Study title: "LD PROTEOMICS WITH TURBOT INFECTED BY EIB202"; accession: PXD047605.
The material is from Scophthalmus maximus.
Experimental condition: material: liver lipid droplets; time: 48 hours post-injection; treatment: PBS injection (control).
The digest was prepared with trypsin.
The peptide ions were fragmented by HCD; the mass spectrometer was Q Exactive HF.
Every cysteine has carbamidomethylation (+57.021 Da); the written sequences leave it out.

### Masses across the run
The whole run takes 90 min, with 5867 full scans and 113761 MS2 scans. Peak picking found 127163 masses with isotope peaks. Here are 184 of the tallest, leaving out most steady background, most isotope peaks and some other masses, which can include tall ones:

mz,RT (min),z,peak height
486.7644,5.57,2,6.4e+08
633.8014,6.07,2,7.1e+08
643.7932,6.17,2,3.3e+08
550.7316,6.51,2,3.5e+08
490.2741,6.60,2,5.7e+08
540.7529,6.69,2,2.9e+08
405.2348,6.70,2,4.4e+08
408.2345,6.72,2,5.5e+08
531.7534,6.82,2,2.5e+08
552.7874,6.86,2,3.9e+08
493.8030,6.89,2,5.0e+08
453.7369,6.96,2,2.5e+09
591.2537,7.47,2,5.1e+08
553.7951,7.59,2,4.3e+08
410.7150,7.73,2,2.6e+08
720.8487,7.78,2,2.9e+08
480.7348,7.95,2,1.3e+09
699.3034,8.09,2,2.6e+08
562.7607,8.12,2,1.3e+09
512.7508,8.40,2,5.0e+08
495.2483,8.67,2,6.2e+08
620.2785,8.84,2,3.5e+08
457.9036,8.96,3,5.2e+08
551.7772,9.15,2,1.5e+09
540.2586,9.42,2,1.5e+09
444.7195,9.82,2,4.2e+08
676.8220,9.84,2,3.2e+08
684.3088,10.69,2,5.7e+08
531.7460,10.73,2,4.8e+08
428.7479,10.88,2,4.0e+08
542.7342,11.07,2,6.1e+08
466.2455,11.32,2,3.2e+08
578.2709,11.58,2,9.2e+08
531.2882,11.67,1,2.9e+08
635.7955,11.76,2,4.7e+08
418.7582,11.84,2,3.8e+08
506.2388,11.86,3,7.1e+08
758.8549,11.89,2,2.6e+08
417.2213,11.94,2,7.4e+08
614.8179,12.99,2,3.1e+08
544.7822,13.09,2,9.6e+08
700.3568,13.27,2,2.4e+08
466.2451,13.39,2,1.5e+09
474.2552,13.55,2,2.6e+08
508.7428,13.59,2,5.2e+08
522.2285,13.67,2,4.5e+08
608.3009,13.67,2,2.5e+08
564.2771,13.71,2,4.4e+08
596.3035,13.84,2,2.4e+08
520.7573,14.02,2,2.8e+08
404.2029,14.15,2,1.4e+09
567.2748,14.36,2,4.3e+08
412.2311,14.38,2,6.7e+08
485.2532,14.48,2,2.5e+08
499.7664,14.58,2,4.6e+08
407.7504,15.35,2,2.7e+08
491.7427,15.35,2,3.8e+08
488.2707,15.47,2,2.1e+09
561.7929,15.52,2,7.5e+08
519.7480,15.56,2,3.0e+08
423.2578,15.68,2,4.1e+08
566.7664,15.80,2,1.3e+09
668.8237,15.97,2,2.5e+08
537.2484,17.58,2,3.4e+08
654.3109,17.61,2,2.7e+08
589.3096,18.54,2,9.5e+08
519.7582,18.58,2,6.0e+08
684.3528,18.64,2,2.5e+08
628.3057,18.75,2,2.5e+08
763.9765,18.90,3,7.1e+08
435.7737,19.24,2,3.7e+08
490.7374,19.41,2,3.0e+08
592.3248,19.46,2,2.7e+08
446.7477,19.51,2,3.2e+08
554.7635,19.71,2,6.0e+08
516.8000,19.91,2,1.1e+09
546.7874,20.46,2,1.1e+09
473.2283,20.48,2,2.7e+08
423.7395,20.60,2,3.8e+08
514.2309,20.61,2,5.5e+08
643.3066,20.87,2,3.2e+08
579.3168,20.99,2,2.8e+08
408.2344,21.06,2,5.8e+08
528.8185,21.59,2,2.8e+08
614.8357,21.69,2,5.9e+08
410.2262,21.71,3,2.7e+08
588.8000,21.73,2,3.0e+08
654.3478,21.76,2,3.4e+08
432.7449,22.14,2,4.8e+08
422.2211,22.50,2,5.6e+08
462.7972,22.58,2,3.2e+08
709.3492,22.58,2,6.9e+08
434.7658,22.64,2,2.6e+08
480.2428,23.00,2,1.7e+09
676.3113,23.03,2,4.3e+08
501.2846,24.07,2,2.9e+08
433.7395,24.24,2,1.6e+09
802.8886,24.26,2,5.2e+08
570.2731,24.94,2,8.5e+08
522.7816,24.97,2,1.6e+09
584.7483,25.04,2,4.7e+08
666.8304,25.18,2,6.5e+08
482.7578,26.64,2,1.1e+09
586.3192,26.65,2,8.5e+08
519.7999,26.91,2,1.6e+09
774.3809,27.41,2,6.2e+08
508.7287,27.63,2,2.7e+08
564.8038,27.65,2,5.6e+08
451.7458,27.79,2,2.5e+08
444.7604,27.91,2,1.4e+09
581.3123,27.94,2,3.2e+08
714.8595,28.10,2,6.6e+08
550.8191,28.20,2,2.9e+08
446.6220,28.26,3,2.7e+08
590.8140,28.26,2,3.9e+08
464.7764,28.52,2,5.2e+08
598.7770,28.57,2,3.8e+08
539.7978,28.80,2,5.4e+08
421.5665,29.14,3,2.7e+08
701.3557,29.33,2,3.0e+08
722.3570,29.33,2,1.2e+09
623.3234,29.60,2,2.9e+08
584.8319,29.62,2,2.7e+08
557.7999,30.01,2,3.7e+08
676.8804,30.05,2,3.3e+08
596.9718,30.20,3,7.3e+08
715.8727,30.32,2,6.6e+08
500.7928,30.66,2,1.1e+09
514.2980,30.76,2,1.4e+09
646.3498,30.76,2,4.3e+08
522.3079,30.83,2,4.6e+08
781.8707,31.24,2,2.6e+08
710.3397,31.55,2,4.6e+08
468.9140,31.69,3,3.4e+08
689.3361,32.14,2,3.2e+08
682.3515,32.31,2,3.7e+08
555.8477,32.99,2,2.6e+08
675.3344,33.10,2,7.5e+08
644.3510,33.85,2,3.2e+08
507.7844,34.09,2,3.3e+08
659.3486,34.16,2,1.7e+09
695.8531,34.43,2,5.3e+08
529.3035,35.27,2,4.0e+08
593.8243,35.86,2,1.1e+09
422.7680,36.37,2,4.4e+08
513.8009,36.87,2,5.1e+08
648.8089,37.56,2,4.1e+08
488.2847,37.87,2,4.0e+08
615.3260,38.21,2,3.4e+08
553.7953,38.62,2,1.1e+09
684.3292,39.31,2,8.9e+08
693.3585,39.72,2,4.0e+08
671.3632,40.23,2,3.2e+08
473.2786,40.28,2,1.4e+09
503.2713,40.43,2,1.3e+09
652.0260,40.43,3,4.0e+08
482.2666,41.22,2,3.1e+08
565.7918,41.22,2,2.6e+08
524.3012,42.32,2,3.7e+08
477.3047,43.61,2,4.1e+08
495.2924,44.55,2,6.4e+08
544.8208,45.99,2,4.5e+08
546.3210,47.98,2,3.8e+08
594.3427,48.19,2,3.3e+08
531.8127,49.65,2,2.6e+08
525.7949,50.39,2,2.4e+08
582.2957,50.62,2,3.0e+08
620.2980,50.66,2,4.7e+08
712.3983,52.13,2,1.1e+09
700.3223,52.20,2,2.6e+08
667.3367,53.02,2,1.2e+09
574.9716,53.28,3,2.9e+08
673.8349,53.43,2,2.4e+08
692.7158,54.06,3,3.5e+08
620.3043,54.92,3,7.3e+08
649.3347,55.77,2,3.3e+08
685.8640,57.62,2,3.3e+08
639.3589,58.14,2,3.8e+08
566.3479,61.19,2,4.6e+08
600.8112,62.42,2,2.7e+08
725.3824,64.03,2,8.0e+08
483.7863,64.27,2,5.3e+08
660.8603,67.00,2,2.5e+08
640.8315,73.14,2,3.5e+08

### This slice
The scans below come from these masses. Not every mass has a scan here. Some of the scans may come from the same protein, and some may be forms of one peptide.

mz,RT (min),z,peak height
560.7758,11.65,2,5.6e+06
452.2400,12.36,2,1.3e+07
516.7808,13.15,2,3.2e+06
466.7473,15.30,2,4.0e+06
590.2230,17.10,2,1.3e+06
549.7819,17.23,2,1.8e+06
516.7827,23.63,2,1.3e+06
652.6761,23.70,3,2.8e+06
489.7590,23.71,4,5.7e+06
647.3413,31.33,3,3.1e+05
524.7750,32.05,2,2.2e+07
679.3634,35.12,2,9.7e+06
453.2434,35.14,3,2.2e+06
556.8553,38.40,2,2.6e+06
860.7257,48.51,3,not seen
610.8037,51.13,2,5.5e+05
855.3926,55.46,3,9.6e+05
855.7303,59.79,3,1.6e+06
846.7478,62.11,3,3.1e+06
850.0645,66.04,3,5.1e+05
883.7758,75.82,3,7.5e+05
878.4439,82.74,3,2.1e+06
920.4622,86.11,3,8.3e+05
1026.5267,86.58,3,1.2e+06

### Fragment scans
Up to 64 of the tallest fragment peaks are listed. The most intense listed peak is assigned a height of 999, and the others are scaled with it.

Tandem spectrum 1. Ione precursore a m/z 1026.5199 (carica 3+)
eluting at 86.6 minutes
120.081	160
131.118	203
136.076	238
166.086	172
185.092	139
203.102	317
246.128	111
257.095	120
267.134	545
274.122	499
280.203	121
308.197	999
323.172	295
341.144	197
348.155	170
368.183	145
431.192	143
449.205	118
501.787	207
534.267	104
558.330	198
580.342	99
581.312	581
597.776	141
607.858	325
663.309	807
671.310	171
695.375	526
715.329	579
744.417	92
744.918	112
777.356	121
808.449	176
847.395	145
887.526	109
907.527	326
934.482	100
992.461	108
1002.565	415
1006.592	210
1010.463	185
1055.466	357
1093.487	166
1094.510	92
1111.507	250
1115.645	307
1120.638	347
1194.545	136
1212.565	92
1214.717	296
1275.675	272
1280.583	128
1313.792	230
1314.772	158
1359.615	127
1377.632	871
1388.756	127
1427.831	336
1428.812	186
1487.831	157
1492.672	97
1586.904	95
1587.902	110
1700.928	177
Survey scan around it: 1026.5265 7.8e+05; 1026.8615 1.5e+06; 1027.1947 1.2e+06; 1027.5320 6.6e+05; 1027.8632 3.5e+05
Marked peaks:
mz,ion
166.086,y1
267.134,y2
368.183,y3
715.329,y6
1055.466,y9
1280.583,y11
1377.632,y12
274.122,b2
581.312,b5
934.482,b9
1275.675,b12
1388.756,b13
1487.831,b14
1586.904,b15
1700.928,b16
1359.615,y12-H2O
246.128,a2
308.197,internal PPI
323.172,internal PPQ
341.144,internal PNE
348.155,internal PSY
449.205,internal PSYT
534.267,internal PPQPN
580.342,internal PGQALL
663.309,internal PPQPNE
120.081,F immonium
136.076,Y immonium
1587.902,b15 M+1
Best hit: LCPPIPGQALLDLVVNPPQPNEPSYTTF [90%]
From: Alanine aminotransferase 1 (GPT, A0A8D3CWD9)

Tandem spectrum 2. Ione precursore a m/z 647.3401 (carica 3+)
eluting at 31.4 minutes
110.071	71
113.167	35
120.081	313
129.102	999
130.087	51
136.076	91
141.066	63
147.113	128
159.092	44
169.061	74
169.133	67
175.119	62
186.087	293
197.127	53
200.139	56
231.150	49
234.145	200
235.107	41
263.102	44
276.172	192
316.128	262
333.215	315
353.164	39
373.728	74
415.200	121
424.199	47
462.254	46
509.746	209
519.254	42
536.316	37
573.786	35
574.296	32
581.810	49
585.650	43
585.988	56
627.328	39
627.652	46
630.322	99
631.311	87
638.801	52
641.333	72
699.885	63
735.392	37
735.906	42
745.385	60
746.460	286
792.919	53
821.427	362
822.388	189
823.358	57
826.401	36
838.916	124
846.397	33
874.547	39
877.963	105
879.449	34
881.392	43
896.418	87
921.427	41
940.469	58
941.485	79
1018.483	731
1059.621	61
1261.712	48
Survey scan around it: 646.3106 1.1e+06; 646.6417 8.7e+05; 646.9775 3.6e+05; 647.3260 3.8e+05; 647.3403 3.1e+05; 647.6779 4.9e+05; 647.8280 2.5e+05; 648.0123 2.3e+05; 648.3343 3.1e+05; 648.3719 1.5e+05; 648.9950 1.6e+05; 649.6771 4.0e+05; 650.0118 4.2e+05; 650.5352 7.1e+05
Marked peaks:
mz,ion
175.119,y1
536.316,y4
746.460,y6
373.728,y6^2
874.547,y7
1059.621,y9
1261.712,y11
699.885,y12^2
735.392,y13^2
792.919,y14^2
821.427,y15^2
877.963,y16^2
585.650,y16^3
186.087,b2
881.392,b9
169.061,b2-NH3
641.333,precursor-H2O^3
110.071,H immonium
120.081,F immonium
585.988,y16^3 M+1
Best hit: ANIGDAHAMGQKPITFLR [90%]
From: Alanine aminotransferase 1 (GPT, A0A8D3CWD9)

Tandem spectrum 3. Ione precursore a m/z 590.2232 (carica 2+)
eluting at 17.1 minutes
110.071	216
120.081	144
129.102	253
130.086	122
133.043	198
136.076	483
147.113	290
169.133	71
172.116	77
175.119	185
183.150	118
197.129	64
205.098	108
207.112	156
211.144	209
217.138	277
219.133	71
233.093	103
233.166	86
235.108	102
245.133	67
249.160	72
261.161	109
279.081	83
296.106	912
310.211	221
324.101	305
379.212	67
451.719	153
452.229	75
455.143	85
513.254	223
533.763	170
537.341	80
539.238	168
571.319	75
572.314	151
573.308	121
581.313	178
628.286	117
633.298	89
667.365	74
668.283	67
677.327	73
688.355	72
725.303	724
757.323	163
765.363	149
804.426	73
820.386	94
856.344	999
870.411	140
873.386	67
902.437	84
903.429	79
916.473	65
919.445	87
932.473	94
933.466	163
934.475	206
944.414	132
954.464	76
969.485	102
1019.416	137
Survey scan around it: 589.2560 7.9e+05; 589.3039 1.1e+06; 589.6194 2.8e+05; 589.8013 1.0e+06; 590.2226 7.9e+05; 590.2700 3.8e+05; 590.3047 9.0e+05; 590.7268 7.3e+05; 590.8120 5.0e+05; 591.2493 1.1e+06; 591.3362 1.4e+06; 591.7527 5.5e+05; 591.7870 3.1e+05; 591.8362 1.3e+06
Marked peaks:
mz,ion
175.119,y1
379.212,y3
539.238,y4
668.283,y5
725.303,y6
856.344,y7
1019.416,y8
324.101,b2
455.143,b3
133.043,a1
296.106,a2
205.098,internal GF
120.081,F immonium
136.076,Y immonium
Best hit: CYMGECGFR [99%]
From: Alanine aminotransferase 1 (GPT, A0A8D3CWD9)

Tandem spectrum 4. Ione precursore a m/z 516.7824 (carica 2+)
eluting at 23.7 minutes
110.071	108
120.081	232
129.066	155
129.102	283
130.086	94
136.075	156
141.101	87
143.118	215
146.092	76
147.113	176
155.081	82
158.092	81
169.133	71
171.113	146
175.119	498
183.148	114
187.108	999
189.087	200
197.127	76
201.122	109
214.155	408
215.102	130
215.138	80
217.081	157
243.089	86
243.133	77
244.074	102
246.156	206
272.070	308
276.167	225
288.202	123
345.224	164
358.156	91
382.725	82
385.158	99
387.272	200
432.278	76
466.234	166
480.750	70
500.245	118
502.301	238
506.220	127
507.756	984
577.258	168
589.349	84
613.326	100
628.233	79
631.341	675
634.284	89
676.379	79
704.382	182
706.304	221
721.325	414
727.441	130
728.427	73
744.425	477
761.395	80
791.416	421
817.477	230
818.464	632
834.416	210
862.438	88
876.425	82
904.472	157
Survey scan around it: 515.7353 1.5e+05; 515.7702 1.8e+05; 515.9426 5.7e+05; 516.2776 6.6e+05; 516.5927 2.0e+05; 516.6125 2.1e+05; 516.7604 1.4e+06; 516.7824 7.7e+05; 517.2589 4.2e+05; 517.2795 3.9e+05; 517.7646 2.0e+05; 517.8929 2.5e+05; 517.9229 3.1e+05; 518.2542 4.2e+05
Marked peaks:
mz,ion
175.119,y1
288.202,y2
387.272,y3
502.301,y4
631.341,y5
744.425,y6
158.092,y1-NH3
613.326,y5-H2O
Best hit: KCIEDVIR [90%]
From: Alanine aminotransferase 1 (GPT, A0A8D3CWD9)

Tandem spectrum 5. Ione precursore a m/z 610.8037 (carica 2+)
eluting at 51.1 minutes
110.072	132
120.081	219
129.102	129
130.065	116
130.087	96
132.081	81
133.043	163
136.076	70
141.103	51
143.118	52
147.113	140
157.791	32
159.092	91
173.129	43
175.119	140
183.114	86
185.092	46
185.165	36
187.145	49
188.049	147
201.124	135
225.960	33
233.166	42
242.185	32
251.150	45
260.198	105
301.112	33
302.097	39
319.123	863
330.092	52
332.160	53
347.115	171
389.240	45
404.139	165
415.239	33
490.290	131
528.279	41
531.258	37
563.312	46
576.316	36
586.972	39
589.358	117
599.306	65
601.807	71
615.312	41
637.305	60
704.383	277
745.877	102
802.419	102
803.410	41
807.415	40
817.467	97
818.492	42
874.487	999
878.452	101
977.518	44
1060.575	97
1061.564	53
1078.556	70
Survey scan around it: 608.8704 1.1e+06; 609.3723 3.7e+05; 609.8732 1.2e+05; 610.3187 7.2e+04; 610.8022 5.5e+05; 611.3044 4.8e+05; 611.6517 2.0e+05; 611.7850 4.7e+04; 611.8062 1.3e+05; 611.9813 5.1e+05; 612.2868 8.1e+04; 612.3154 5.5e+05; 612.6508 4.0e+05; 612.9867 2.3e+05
Marked peaks:
mz,ion
147.113,y1
260.198,y2
389.240,y3
490.290,y4
589.358,y5
704.383,y6
817.467,y7
874.487,y8
1060.575,y9
347.115,b2
404.139,b3
129.102,y1-H2O
130.087,y1-NH3
242.185,y2-H2O
133.043,a1
319.123,a2
601.807,precursor-H2O^2
173.129,internal VT-CO
183.114,internal VT-H2O
201.124,internal VT
159.092,W immonium
Best hit: CWGLDVTELK [99%]
From: Alanine aminotransferase 1 (GPT, A0A8D3CWD9)

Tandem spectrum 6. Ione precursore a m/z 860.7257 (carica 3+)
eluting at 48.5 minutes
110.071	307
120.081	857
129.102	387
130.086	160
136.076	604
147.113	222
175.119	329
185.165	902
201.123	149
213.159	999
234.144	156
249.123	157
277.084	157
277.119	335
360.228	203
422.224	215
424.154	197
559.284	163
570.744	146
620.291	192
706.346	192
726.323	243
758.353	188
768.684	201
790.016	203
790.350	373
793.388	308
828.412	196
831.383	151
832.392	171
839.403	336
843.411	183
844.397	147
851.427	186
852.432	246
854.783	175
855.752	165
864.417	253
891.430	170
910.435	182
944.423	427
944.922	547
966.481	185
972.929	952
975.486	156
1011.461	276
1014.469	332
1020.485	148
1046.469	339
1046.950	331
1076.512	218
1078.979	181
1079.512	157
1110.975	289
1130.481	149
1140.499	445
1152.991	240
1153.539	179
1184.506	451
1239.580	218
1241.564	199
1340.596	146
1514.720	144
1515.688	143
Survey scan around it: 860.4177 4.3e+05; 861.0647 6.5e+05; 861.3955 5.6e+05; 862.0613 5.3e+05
Marked peaks:
mz,ion
147.113,y1
234.144,y2
422.224,y4
559.284,y5
706.346,y6
793.388,y7
864.417,y8
1011.461,y9
1140.499,y10
570.744,y10^2
1239.580,y11
620.291,y11^2
1340.596,y12
831.383,y15^2
944.423,y17^2
972.929,y18^2
1046.469,y19^2
1110.975,y20^2
1184.506,y21^2
213.159,b2
360.228,b3
1153.539,b10
129.102,y1-H2O
130.086,y1-NH3
1078.979,y20-CH4SO^2
185.165,a2
201.123,internal TV
249.123,internal FE-CO
277.084,internal EM(ox)
277.119,internal FE
424.154,internal FEM(ox)
110.071,H immonium
120.081,F immonium
944.922,y17^2 M+1
Best hit: VLFEM(ox)GPEFSSTVEM(ox)ASFHSTSK [99%]
From: Alanine aminotransferase 1 (GPT, A0A8D3CWD9)

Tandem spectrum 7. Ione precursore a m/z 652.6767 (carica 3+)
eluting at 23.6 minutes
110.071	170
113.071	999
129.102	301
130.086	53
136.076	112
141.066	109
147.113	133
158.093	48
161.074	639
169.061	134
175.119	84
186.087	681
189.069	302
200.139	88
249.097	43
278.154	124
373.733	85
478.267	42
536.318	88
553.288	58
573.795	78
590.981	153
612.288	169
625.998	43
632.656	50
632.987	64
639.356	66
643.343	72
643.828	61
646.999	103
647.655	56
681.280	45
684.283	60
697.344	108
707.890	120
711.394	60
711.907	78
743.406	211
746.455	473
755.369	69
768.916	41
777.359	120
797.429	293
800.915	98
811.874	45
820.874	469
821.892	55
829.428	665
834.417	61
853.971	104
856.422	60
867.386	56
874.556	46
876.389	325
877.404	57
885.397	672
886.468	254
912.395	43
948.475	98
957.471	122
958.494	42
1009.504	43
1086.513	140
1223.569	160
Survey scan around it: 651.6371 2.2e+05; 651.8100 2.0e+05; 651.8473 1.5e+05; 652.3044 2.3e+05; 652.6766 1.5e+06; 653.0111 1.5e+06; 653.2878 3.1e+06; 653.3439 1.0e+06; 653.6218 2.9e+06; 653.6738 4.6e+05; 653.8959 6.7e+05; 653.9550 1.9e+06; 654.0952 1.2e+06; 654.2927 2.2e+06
Against scan 2, this peptide measures about 16.01 Da heavier. Recurring here: that scan's b2, y1, y4, y6, y6^2 and y7. Shifted by that mass, divided by the ion's charge: that scan's y12^2 to 707.890, y13^2 to 743.406, y14^2 to 800.915, y15^2 to 829.428, y16^3 to 590.981.
Marked peaks:
mz,ion
175.119,y1
536.318,y4
746.455,y6
373.733,y6^2
874.556,y7
639.356,y11^2
707.890,y12^2
743.406,y13^2
800.915,y14^2
829.428,y15^2
553.288,y15^3
590.981,y16^3
186.087,b2
768.916,y14-CH4SO^2
797.429,y15-CH4SO^2
169.061,b2-NH3
158.093,a2
646.999,precursor-NH3^3
110.071,H immonium
Best hit: ANIGDAHAM(ox)GQKPITFLR [99%]
From: Alanine aminotransferase 1 (GPT, A0A8D3CWD9)

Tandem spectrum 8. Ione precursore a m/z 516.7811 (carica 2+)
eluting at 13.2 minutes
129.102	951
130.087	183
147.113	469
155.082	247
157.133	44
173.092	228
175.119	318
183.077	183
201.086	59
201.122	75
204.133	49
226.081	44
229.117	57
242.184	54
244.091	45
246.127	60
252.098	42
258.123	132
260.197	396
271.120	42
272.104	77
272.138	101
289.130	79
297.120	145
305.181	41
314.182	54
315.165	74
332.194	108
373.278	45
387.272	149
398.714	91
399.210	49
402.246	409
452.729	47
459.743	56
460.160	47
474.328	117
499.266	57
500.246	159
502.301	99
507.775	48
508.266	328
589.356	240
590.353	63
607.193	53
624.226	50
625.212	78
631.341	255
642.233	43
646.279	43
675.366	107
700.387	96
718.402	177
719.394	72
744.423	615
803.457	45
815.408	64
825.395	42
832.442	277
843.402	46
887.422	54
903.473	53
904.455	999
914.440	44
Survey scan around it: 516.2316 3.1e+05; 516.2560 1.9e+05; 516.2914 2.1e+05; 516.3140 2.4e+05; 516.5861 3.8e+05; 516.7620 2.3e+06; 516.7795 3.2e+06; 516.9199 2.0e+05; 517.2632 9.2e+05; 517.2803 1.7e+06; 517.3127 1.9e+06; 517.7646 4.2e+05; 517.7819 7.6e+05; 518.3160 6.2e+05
The same precursor as scan 4, but 11 min earlier. Shared peaks include scan 4's y1, y3, y4, y5 and y6.
Marked peaks:
mz,ion
175.119,y1
387.272,y3
502.301,y4
631.341,y5
744.423,y6
904.455,y7
452.729,y7^2
289.130,b2
646.279,b5
887.422,y7-NH3
271.120,b2-H2O
272.104,b2-NH3
507.775,precursor-H2O^2
508.266,precursor-NH3^2
Best hit: KCIEDVIR [99%]
From: Alanine aminotransferase 1 (GPT, A0A8D3CWD9)

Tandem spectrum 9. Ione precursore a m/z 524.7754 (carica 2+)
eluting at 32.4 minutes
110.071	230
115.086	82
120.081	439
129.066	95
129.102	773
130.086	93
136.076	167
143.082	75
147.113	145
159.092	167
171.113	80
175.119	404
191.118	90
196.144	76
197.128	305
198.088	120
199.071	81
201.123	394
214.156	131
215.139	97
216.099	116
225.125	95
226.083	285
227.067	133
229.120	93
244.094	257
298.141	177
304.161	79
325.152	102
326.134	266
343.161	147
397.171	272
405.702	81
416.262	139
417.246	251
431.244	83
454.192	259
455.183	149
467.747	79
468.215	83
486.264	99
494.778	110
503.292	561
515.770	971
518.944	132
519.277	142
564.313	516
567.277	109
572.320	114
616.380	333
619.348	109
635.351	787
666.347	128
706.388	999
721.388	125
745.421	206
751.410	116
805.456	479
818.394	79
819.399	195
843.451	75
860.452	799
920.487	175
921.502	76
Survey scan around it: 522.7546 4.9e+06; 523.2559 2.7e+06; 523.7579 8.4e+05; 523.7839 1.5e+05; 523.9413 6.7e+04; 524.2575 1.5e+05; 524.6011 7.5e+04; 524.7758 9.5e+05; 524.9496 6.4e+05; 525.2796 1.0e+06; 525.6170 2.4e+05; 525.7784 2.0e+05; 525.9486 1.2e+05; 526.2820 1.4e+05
Marked peaks:
mz,ion
175.119,y1
304.161,y2
417.246,y3
564.313,y4
635.351,y5
706.388,y6
805.456,y7
920.487,y8
244.094,b2
343.161,b3
226.083,b2-H2O
227.067,b2-NH3
325.152,b3-H2O
326.134,b3-NH3
397.171,b4-NH3
216.099,a2
515.770,precursor-H2O^2
115.086,internal AA-CO
143.082,internal AA
171.113,internal VA
120.081,F immonium
Best hit: QDVAAFIER [99%]
From: Alanine aminotransferase 1 (GPT, A0A8D3CWD9)

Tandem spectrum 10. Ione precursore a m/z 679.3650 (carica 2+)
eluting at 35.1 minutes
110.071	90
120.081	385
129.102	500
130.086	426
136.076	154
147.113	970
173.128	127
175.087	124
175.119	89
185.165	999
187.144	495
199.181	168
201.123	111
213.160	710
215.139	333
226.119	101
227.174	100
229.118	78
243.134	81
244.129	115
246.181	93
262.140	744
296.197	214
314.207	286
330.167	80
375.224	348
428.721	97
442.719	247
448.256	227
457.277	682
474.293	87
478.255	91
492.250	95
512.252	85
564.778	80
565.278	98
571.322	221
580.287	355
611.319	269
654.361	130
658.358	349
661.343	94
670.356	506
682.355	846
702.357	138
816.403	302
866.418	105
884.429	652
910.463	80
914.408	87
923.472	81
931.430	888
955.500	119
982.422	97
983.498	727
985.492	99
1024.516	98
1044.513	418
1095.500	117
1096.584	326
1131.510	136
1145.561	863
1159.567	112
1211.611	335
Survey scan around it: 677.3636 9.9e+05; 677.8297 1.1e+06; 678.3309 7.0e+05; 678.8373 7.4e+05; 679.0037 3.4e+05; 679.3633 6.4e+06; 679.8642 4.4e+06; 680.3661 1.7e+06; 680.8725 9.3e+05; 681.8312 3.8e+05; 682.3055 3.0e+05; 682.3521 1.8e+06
Marked peaks:
mz,ion
147.113,y1
246.181,y2
457.277,y4
571.322,y5
702.357,y6
816.403,y7
931.430,y8
1044.513,y9
1145.561,y10
213.160,b2
314.207,b3
1211.611,b11
129.102,y1-H2O
130.086,y1-NH3
914.408,y8-NH3
296.197,b3-H2O
185.165,a2
670.356,precursor-H2O^2
187.144,internal LT-CO
201.123,internal LD-CO
215.139,internal LT
229.118,internal LD
330.167,internal TLD
Best hit: VLTLDNMNPNVK [90%]
From: Alanine aminotransferase 1 (GPT, A0A8D3CWD9)

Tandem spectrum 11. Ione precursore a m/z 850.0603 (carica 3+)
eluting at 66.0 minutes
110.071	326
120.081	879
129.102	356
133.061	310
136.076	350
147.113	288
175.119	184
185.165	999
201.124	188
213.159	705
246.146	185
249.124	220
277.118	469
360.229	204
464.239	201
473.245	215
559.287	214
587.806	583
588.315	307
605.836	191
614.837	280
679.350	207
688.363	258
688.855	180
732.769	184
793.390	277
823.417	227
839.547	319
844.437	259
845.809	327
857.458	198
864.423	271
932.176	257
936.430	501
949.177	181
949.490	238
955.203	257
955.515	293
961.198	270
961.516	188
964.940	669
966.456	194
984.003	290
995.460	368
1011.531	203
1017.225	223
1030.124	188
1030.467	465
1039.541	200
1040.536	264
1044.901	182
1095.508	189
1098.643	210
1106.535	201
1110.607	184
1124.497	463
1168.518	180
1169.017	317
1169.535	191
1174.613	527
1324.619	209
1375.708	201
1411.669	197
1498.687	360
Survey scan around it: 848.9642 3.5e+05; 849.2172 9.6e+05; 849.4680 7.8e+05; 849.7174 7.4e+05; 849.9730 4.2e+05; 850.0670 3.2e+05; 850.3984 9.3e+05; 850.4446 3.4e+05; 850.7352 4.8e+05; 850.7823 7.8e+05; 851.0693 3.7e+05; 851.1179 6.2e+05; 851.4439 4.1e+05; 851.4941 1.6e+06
Against scan 6, this peptide measures about 32.00 Da lighter. Shared peaks include that scan's b2, b3, y1, y5, y7 and y8. Shifted by that mass, divided by the ion's charge: that scan's y19^2 to 1030.467, y21^2 to 1168.518.
Marked peaks:
mz,ion
147.113,y1
559.287,y5
793.390,y7
864.423,y8
995.460,y9
1124.497,y10
1324.619,y12
1411.669,y13
1498.687,y14
936.430,y17^2
964.940,y18^2
1030.467,y19^2
1168.518,y21^2
213.159,b2
360.229,b3
129.102,y1-H2O
185.165,a2
110.071,H immonium
120.081,F immonium
1169.017,y21^2 M+1
Best hit: VLFEMGPEFSSTVEMASFHSTSK [99%]
From: Alanine aminotransferase 1 (GPT, A0A8D3CWD9)

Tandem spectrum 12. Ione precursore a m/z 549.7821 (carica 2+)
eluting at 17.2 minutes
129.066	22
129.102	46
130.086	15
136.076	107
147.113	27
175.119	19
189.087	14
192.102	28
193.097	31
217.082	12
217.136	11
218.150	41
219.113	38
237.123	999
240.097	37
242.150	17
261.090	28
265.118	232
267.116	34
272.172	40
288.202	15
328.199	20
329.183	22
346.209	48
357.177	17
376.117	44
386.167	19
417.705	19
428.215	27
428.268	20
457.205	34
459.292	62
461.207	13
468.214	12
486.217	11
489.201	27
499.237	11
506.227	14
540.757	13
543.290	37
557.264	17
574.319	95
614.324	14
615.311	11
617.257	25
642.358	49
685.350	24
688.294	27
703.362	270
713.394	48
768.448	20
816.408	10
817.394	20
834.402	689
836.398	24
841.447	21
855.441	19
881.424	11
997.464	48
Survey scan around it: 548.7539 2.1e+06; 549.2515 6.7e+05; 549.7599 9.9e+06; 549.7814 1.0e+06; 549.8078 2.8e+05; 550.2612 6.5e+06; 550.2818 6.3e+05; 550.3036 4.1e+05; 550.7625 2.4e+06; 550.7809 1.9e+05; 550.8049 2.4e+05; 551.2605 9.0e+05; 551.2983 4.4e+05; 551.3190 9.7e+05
Marked peaks:
mz,ion
175.119,y1
272.172,y2
543.290,y5
642.358,y6
713.394,y7
841.447,y8
386.167,b3
457.205,b4
240.097,b2-H2O
Best hit: (ac)-SQQAVDGVPR [90%]
From: Alanine aminotransferase 1 (GPT, A0A8D3CWD9)

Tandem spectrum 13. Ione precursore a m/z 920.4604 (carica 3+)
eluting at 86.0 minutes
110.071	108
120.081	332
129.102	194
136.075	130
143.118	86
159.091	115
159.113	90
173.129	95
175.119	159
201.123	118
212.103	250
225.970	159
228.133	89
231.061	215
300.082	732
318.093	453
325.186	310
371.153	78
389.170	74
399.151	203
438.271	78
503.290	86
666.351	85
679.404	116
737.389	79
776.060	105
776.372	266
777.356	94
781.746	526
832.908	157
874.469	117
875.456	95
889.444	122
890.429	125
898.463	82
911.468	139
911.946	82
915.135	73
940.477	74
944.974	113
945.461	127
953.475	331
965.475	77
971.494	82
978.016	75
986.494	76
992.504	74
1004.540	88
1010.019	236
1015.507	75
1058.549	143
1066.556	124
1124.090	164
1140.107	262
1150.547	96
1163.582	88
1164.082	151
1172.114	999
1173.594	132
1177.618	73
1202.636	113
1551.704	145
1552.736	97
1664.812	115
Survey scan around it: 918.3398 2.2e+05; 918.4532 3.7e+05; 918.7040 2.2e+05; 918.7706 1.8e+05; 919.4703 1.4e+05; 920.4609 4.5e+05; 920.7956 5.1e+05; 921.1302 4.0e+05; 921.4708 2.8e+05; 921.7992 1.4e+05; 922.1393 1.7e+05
Marked peaks:
mz,ion
175.119,y1
503.290,y4
666.351,y5
737.389,y6
874.469,y7
1150.547,y9
1551.704,y13
776.372,y13^2
1664.812,y14
832.908,y14^2
889.444,y15^2
953.475,y16^2
1010.019,y17^2
1066.556,y18^2
1172.114,y20^2
231.061,b2
318.093,b3
944.974,y16-NH3^2
978.016,y17-CH4SO^2
1140.107,y20-CH4SO^2
1163.582,y20-NH3^2
300.082,b3-H2O
399.151,b4-H2O
965.475,b9-NH3
173.129,internal TV-CO
201.123,internal TV
212.103,internal PN
228.133,internal NL
325.186,internal PNL
438.271,internal PNLI
110.071,H immonium
136.075,Y immonium
1164.082,y20-NH3^2 M+1
Best hit: DDSVPNLIQLITNSVEM(ox)HAYTVQR [99%]
From: AP-1 complex subunit gamma (SMAX5B_012570, A0A2U9BCG3)

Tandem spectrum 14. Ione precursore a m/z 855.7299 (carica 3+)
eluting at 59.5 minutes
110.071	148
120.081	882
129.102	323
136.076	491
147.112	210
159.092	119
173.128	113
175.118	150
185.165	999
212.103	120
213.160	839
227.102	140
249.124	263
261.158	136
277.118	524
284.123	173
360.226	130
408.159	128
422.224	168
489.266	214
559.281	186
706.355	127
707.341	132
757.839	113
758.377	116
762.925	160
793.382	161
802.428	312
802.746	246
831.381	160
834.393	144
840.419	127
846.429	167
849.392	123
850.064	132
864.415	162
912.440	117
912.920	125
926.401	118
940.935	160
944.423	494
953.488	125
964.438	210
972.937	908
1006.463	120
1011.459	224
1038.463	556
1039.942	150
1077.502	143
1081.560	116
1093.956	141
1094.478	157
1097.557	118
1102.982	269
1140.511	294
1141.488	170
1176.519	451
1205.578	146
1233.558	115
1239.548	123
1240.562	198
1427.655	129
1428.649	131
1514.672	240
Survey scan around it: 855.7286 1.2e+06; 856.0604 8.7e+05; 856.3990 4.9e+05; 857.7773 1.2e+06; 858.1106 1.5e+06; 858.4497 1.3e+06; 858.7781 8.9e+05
Marked peaks:
mz,ion
147.112,y1
422.224,y4
559.281,y5
706.355,y6
793.382,y7
864.415,y8
1011.459,y9
1140.511,y10
1239.548,y11
1427.655,y13
1514.672,y14
757.839,y14^2
831.381,y15^2
944.423,y17^2
972.937,y18^2
1038.463,y19^2
1102.982,y20^2
1176.519,y21^2
213.160,b2
360.226,b3
489.266,b4
129.102,y1-H2O
159.092,y3-H2O^2
940.935,y18-CH4SO^2
964.438,y18-NH3^2
1093.956,y20-H2O^2
1094.478,y20-NH3^2
185.165,a2
849.392,precursor-H2O^3
227.102,internal PE
249.124,internal FE-CO
261.158,internal LF
277.118,internal FE
284.123,internal GPE
408.159,internal FEM
110.071,H immonium
120.081,F immonium
1240.562,y11 M+1
1428.649,y13 M+1
Best hit: VLFEMGPEFSSTVEM(ox)ASFHSTSK picked at isotope +1 [99%]
From: Alanine aminotransferase 1 (GPT, A0A8D3CWD9)

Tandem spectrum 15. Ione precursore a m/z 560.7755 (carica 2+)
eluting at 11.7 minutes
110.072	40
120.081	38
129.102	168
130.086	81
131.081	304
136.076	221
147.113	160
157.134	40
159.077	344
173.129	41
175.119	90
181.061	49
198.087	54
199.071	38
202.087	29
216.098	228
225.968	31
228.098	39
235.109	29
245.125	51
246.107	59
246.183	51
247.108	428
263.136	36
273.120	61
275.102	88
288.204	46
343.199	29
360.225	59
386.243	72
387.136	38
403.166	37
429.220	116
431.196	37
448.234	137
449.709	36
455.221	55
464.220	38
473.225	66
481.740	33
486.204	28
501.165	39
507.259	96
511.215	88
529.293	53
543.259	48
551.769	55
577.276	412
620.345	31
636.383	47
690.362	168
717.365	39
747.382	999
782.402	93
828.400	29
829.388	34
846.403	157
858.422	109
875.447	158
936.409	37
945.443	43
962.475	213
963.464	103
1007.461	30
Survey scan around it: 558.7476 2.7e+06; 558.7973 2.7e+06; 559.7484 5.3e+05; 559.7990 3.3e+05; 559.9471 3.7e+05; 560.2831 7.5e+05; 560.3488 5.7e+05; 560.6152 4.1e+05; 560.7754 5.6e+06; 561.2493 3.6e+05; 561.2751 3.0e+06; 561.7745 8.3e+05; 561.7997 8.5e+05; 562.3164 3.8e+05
Marked peaks:
mz,ion
175.119,y1
288.204,y2
448.234,y3
577.276,y4
690.362,y5
747.382,y6
875.447,y7
962.475,y8
481.740,y8^2
159.077,b2
246.107,b3
858.422,y7-NH3
429.220,y7-H2O^2
945.443,y8-NH3
473.225,y8-NH3^2
228.098,b3-H2O
131.081,a2
551.769,precursor-H2O^2
198.087,internal SQ-H2O
216.098,internal SQ
273.120,internal SQG
403.166,internal IEC
Best hit: SASQGIECIR [99%]
From: Alanine aminotransferase 1 (GPT, A0A8D3CWD9)

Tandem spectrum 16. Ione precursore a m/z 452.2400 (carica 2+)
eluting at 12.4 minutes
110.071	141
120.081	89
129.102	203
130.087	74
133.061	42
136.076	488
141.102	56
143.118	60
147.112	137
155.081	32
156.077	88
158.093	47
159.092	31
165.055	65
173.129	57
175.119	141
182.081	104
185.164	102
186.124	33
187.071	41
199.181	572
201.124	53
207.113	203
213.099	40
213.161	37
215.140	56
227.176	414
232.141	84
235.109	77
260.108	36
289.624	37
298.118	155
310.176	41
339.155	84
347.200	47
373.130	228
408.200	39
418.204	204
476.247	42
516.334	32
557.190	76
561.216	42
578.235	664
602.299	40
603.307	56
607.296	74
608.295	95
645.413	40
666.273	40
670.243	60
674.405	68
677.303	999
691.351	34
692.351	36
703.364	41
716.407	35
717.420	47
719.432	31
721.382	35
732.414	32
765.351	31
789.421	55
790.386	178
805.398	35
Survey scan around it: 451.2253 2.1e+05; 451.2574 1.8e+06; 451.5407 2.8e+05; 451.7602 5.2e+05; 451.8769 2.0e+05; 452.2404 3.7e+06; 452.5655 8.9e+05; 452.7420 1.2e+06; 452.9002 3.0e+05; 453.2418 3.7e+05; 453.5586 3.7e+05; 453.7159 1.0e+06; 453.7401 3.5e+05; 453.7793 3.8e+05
Marked peaks:
mz,ion
175.119,y1
232.141,y2
418.204,y4
578.235,y5
289.624,y5^2
677.303,y6
339.155,y6^2
790.386,y7
227.176,b2
158.093,y1-NH3
199.181,a2
185.164,internal LV-CO
187.071,internal GE
213.161,internal LV
260.108,internal VC
Best hit: LLVCGEGR [99%]
From: Alanine aminotransferase 1 (GPT, A0A8D3CWD9)

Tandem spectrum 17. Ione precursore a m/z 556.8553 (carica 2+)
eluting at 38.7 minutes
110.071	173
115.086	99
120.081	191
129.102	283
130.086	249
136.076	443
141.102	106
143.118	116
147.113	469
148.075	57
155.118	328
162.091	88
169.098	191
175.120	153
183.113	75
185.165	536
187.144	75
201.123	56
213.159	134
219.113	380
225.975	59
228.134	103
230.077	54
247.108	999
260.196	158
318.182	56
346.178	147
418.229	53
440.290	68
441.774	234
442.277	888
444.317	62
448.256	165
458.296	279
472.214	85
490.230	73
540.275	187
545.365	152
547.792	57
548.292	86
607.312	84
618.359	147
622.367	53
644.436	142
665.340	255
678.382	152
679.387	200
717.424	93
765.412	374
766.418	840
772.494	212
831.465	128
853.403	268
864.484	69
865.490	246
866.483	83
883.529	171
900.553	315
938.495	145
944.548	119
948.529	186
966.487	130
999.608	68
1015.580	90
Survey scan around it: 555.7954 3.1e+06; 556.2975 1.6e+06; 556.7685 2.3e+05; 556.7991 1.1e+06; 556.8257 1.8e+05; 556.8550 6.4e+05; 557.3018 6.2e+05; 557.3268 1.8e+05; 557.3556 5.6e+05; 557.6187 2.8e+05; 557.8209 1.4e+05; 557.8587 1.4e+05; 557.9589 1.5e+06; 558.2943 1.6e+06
Marked peaks:
mz,ion
147.113,y1
260.196,y2
444.317,y4
545.365,y5
644.436,y6
772.494,y7
900.553,y8
999.608,y9
213.159,b2
129.102,y1-H2O
130.086,y1-NH3
883.529,y8-NH3
441.774,y8-H2O^2
185.165,a2
Best hit: IVQQVTAILK [99%]
From: Zinc transporter (F2P81_015772, A0A6A4SDB5)

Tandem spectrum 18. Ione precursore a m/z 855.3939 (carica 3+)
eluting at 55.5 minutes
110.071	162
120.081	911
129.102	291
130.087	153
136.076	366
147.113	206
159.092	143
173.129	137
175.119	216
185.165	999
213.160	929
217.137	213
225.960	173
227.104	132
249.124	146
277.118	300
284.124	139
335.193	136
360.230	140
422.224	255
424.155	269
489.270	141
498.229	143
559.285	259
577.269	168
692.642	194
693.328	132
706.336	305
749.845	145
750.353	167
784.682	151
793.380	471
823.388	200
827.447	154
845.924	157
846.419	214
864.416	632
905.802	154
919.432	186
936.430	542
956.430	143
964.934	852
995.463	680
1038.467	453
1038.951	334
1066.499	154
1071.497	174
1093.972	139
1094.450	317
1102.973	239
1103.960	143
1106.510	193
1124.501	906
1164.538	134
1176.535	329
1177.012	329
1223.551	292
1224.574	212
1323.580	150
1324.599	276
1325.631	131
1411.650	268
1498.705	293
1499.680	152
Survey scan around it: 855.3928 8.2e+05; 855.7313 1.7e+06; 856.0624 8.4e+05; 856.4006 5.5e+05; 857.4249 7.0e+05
Against scan 6, the neutral mass is about 16.00 Da lighter. Recurring here: scan 6's b2, b3, y1, y4, y5, y7 and y8. Moved by the same mass, divided by the ion's charge: scan 6's y9 to 995.463, y10 to 1124.501, y12 to 1324.599, y15^2 to 823.388, y17^2 to 936.430.
Marked peaks:
mz,ion
147.113,y1
335.193,y3
422.224,y4
559.285,y5
793.380,y7
864.416,y8
995.463,y9
498.229,y9^2
1124.501,y10
1223.551,y11
1324.599,y12
1411.650,y13
706.336,y13^2
1498.705,y14
749.845,y14^2
823.388,y15^2
936.430,y17^2
964.934,y18^2
1038.467,y19^2
1102.973,y20^2
784.682,y21^3
213.160,b2
360.230,b3
489.270,b4
693.328,b6
919.432,b8
1066.499,b9
129.102,y1-H2O
130.087,y1-NH3
159.092,y3-H2O^2
846.419,y8-H2O
1106.510,y10-H2O
956.430,y18-NH3^2
1093.972,y20-H2O^2
1094.450,y20-NH3^2
1323.580,b12-H2O
185.165,a2
227.104,internal PE
249.124,internal FE-CO
277.118,internal FE
284.124,internal GPE
424.155,internal FEM(ox)
110.071,H immonium
120.081,F immonium
750.353,y14^2 M+1
Best hit: VLFEM(ox)GPEFSSTVEMASFHSTSK [99%]
From: Alanine aminotransferase 1 (GPT, A0A8D3CWD9)

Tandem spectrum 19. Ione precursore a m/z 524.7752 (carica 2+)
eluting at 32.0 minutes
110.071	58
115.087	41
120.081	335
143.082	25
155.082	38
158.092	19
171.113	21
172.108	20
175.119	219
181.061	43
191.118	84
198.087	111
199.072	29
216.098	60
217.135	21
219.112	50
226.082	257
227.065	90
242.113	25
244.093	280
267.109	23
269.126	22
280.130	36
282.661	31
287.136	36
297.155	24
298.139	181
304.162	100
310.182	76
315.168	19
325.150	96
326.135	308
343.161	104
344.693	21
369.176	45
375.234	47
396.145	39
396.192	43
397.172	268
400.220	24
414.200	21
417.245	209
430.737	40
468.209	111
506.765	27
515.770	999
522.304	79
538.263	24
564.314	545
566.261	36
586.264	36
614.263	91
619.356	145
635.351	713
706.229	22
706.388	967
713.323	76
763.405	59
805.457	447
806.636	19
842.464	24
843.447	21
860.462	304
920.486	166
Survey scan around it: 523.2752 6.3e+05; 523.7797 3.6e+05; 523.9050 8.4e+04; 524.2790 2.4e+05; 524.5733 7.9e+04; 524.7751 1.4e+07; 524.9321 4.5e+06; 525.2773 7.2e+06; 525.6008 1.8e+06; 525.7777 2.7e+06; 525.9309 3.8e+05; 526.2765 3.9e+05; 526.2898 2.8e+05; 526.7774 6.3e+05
Same precursor as scan 9 and at about the same time. The peaks in common include scan 9's y1, y2, y3, y4, y5, y6, y7 and y8.
Marked peaks:
mz,ion
175.119,y1
304.162,y2
417.245,y3
564.314,y4
282.661,y4^2
635.351,y5
706.388,y6
805.457,y7
920.486,y8
244.093,b2
343.161,b3
414.200,b4
158.092,y1-NH3
287.136,y2-NH3
400.220,y3-NH3
344.693,y6-H2O^2
226.082,b2-H2O
227.065,b2-NH3
325.150,b3-H2O
326.135,b3-NH3
396.192,b4-H2O
397.172,b4-NH3
468.209,b5-NH3
216.098,a2
315.168,a3
515.770,precursor-H2O^2
115.087,internal AA-CO
143.082,internal AA
171.113,internal VA
120.081,F immonium
Best hit: QDVAAFIER [99%]
From: Alanine aminotransferase 1 (GPT, A0A8D3CWD9)
Another precursor seems to contribute: FAEEHVPGSPFTVR (3+), giving b2 219.112, y3 375.234, y4 522.304, y5 619.356, b6 713.323, y7 763.405, y8 860.462

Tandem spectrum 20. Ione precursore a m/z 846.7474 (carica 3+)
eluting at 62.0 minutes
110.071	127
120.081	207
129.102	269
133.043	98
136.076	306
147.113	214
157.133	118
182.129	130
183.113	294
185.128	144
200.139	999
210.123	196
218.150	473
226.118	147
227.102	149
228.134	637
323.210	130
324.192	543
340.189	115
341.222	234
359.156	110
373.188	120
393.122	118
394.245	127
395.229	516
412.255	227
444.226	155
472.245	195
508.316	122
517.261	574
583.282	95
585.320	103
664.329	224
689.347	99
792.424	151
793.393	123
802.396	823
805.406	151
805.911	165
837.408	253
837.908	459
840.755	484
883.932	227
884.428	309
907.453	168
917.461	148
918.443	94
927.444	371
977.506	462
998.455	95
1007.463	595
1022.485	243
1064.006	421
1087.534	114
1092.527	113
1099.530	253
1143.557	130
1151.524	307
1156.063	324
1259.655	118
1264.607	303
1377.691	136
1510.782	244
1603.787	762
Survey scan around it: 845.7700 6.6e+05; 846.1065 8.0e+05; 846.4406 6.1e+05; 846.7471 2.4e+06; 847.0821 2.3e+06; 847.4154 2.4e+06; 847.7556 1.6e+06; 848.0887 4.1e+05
Marked peaks:
mz,ion
147.113,y1
218.150,y2
517.261,y5
664.329,y6
792.424,y7
907.453,y8
1022.485,y9
1151.524,y10
1264.607,y11
1377.691,y12
689.347,y12^2
1603.787,y14
802.396,y14^2
883.932,y15^2
927.444,y16^2
1007.463,y17^2
1064.006,y18^2
1099.530,y19^2
1156.063,y20^2
228.134,b2
341.222,b3
412.255,b4
129.102,y1-H2O
793.393,y14-H2O^2
998.455,y17-H2O^2
210.123,b2-H2O
323.210,b3-H2O
324.192,b3-NH3
394.245,b4-H2O
395.229,b4-NH3
508.316,b5-NH3
917.461,b8-H2O
918.443,b8-NH3
1143.557,b10-H2O
200.139,a2
840.755,precursor-H2O^3
157.133,internal LA-CO
185.128,internal LA
227.102,internal PE
340.189,internal PEL
359.156,internal DDK
120.081,F immonium
133.043,C(cam) immonium
136.076,Y immonium
884.428,y15^2 M+1
Best hit: QVLALCSYPELLEDDKFPSDAK [90%]
From: Alanine aminotransferase 1 (GPT, A0A8D3CWD9)

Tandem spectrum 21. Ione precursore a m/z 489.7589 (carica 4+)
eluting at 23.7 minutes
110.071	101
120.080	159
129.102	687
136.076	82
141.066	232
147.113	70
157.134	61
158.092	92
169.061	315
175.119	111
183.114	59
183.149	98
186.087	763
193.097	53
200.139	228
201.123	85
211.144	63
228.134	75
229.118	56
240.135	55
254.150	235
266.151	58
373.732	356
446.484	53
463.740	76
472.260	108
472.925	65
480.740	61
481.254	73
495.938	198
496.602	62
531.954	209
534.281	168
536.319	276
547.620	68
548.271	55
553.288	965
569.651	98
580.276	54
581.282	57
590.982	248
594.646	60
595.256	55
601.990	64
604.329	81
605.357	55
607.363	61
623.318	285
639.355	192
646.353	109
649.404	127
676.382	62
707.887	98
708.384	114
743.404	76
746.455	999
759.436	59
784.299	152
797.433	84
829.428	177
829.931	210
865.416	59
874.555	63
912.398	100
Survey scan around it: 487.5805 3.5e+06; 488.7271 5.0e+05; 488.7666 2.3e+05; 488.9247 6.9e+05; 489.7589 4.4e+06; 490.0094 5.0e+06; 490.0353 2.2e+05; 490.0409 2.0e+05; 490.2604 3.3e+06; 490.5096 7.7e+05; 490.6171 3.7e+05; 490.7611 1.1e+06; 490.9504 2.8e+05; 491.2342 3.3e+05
The same neutral mass as scan 7, in a different charge state and at about the same time. Shared peaks include scan 7's y6^2, y7, y11^2, y12^2, y13^2, y15^2, y15^3 and y16^3.
Marked peaks:
mz,ion
175.119,y1
536.319,y4
649.404,y5
746.455,y6
373.732,y6^2
874.555,y7
639.355,y11^2
707.887,y12^2
472.260,y12^3
743.404,y13^2
495.938,y13^3
534.281,y14^3
829.428,y15^2
553.288,y15^3
590.982,y16^3
186.087,b2
797.433,y15-CH4SO^2
169.061,b2-NH3
158.092,a2
183.149,internal PI-CO
200.139,internal NI-CO
211.144,internal PI
228.134,internal NI
110.071,H immonium
120.080,F immonium
708.384,y12^2 M+1
829.931,y15^2 M+1
Best hit: ANIGDAHAM(ox)GQKPITFLR [99%]
From: Alanine aminotransferase 1 (GPT, A0A8D3CWD9)

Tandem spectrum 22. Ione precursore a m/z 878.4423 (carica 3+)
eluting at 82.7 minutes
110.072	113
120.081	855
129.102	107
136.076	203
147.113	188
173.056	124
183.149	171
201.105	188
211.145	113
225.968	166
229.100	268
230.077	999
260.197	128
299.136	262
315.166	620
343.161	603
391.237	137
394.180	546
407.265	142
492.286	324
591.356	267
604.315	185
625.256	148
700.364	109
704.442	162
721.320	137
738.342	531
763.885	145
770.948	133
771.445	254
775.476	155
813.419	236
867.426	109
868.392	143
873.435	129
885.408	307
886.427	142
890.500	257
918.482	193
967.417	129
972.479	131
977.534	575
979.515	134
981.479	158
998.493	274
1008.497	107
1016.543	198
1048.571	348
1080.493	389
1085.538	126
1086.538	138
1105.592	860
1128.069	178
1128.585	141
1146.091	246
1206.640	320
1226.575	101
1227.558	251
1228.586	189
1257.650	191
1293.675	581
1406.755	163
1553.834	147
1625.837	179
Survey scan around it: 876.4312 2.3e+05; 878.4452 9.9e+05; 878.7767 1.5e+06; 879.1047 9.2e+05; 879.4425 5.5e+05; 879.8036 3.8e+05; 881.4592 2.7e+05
Marked peaks:
mz,ion
147.113,y1
260.197,y2
391.237,y3
492.286,y4
591.356,y5
704.442,y6
775.476,y7
890.500,y8
977.534,y9
1048.571,y10
1105.592,y11
1206.640,y12
1293.675,y13
1406.755,y14
1553.834,y15
1146.091,y22^2
173.056,b2
230.077,b3
343.161,b4
738.342,b8
967.417,b10
1080.493,b11
1227.558,b12
129.102,y1-H2O
721.320,b8-NH3
315.166,a4
183.149,internal IP-CO
211.145,internal IP
299.136,internal PSN
625.256,internal PSNPDN
700.364,internal PDNIFL
120.081,F immonium
Best hit: DGGIPSNPDNIFLSTGASDAIVTMLK [99%]
From: Alanine aminotransferase 1 (GPT, A0A8D3CWD9)

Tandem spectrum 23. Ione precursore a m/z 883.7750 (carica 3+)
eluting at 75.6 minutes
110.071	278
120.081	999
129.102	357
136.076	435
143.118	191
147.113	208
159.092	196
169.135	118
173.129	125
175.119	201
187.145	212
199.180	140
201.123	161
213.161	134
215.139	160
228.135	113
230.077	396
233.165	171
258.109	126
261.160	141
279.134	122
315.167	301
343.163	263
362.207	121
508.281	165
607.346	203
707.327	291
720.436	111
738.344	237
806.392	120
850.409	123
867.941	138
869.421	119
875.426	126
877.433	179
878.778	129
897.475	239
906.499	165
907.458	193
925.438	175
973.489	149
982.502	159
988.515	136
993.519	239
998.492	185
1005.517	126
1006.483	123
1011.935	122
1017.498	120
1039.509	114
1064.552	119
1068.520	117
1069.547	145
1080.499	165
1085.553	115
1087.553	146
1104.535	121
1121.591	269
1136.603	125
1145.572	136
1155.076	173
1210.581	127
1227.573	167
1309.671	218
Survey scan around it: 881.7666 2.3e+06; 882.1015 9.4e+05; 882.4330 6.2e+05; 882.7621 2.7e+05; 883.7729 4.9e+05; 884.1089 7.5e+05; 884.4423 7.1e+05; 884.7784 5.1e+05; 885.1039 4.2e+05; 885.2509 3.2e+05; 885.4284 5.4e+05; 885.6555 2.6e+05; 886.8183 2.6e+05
Against scan 22, this peptide measures about 16.00 Da heavier. Shared peaks include that scan's b3, b4, b8, b11, b12 and y1. Moved by the same mass: that scan's y4 to 508.281, y5 to 607.346, y6 to 720.436, y8 to 906.499, y11 to 1121.591.
Marked peaks:
mz,ion
147.113,y1
508.281,y4
607.346,y5
720.436,y6
906.499,y8
1121.591,y11
1309.671,y13
230.077,b3
343.163,b4
738.344,b8
1080.499,b11
1227.573,b12
129.102,y1-H2O
1145.572,y22-NH3^2
315.167,a4
228.135,internal GGI
120.081,F immonium
Best hit: DGGIPSNPDNIFLSTGASDAIVTM(ox)LK [99%]
From: Alanine aminotransferase 1 (GPT, A0A8D3CWD9)

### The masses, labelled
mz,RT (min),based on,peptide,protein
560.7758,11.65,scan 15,SASQGIECIR,GPT
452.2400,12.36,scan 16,LLVCGEGR,GPT
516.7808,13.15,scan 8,KCIEDVIR,GPT
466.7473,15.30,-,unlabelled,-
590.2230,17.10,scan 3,CYMGECGFR,GPT
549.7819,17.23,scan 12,(ac)-SQQAVDGVPR,GPT
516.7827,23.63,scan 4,KCIEDVIR,GPT
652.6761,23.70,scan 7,ANIGDAHAM(ox)GQKPITFLR,GPT
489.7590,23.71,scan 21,ANIGDAHAM(ox)GQKPITFLR,GPT
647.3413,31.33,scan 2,ANIGDAHAMGQKPITFLR,GPT
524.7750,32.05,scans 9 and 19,QDVAAFIER,GPT
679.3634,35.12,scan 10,VLTLDNMNPNVK,GPT
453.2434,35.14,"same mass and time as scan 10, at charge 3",VLTLDNMNPNVK,GPT
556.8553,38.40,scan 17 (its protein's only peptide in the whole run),IVQQVTAILK,Zinc transporter (A0A6A4SDB5) (rests on one peptide)
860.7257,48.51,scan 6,VLFEM(ox)GPEFSSTVEM(ox)ASFHSTSK,GPT
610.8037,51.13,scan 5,CWGLDVTELK,GPT
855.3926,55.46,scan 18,VLFEM(ox)GPEFSSTVEMASFHSTSK,GPT
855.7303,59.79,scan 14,VLFEMGPEFSSTVEM(ox)ASFHSTSK picked at isotope +1,GPT
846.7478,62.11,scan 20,QVLALCSYPELLEDDKFPSDAK,GPT
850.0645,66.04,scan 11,VLFEMGPEFSSTVEMASFHSTSK,GPT
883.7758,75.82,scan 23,DGGIPSNPDNIFLSTGASDAIVTM(ox)LK,GPT
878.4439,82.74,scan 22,DGGIPSNPDNIFLSTGASDAIVTMLK,GPT
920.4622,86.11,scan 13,DDSVPNLIQLITNSVEM(ox)HAYTVQR,AP-1 complex subunit gamma (A0A2U9BCG3)
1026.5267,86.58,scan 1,LCPPIPGQALLDLVVNPPQPNEPSYTTF,GPT

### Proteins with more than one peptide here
- Scans 1, 2, 3, 4, 5, 6, 7, 8, 9, 10, 11, 12, 14, 15, 16, 18, 19, 20, 21, 22 and 23: 13 peptides of Alanine aminotransferase 1 (GPT, A0A8D3CWD9). These scans cover residues 72-81, 85-96, 131-170, 189-207, 209-242, 278-287, 318-325, 357-388 and 413-440 of its 561 residues.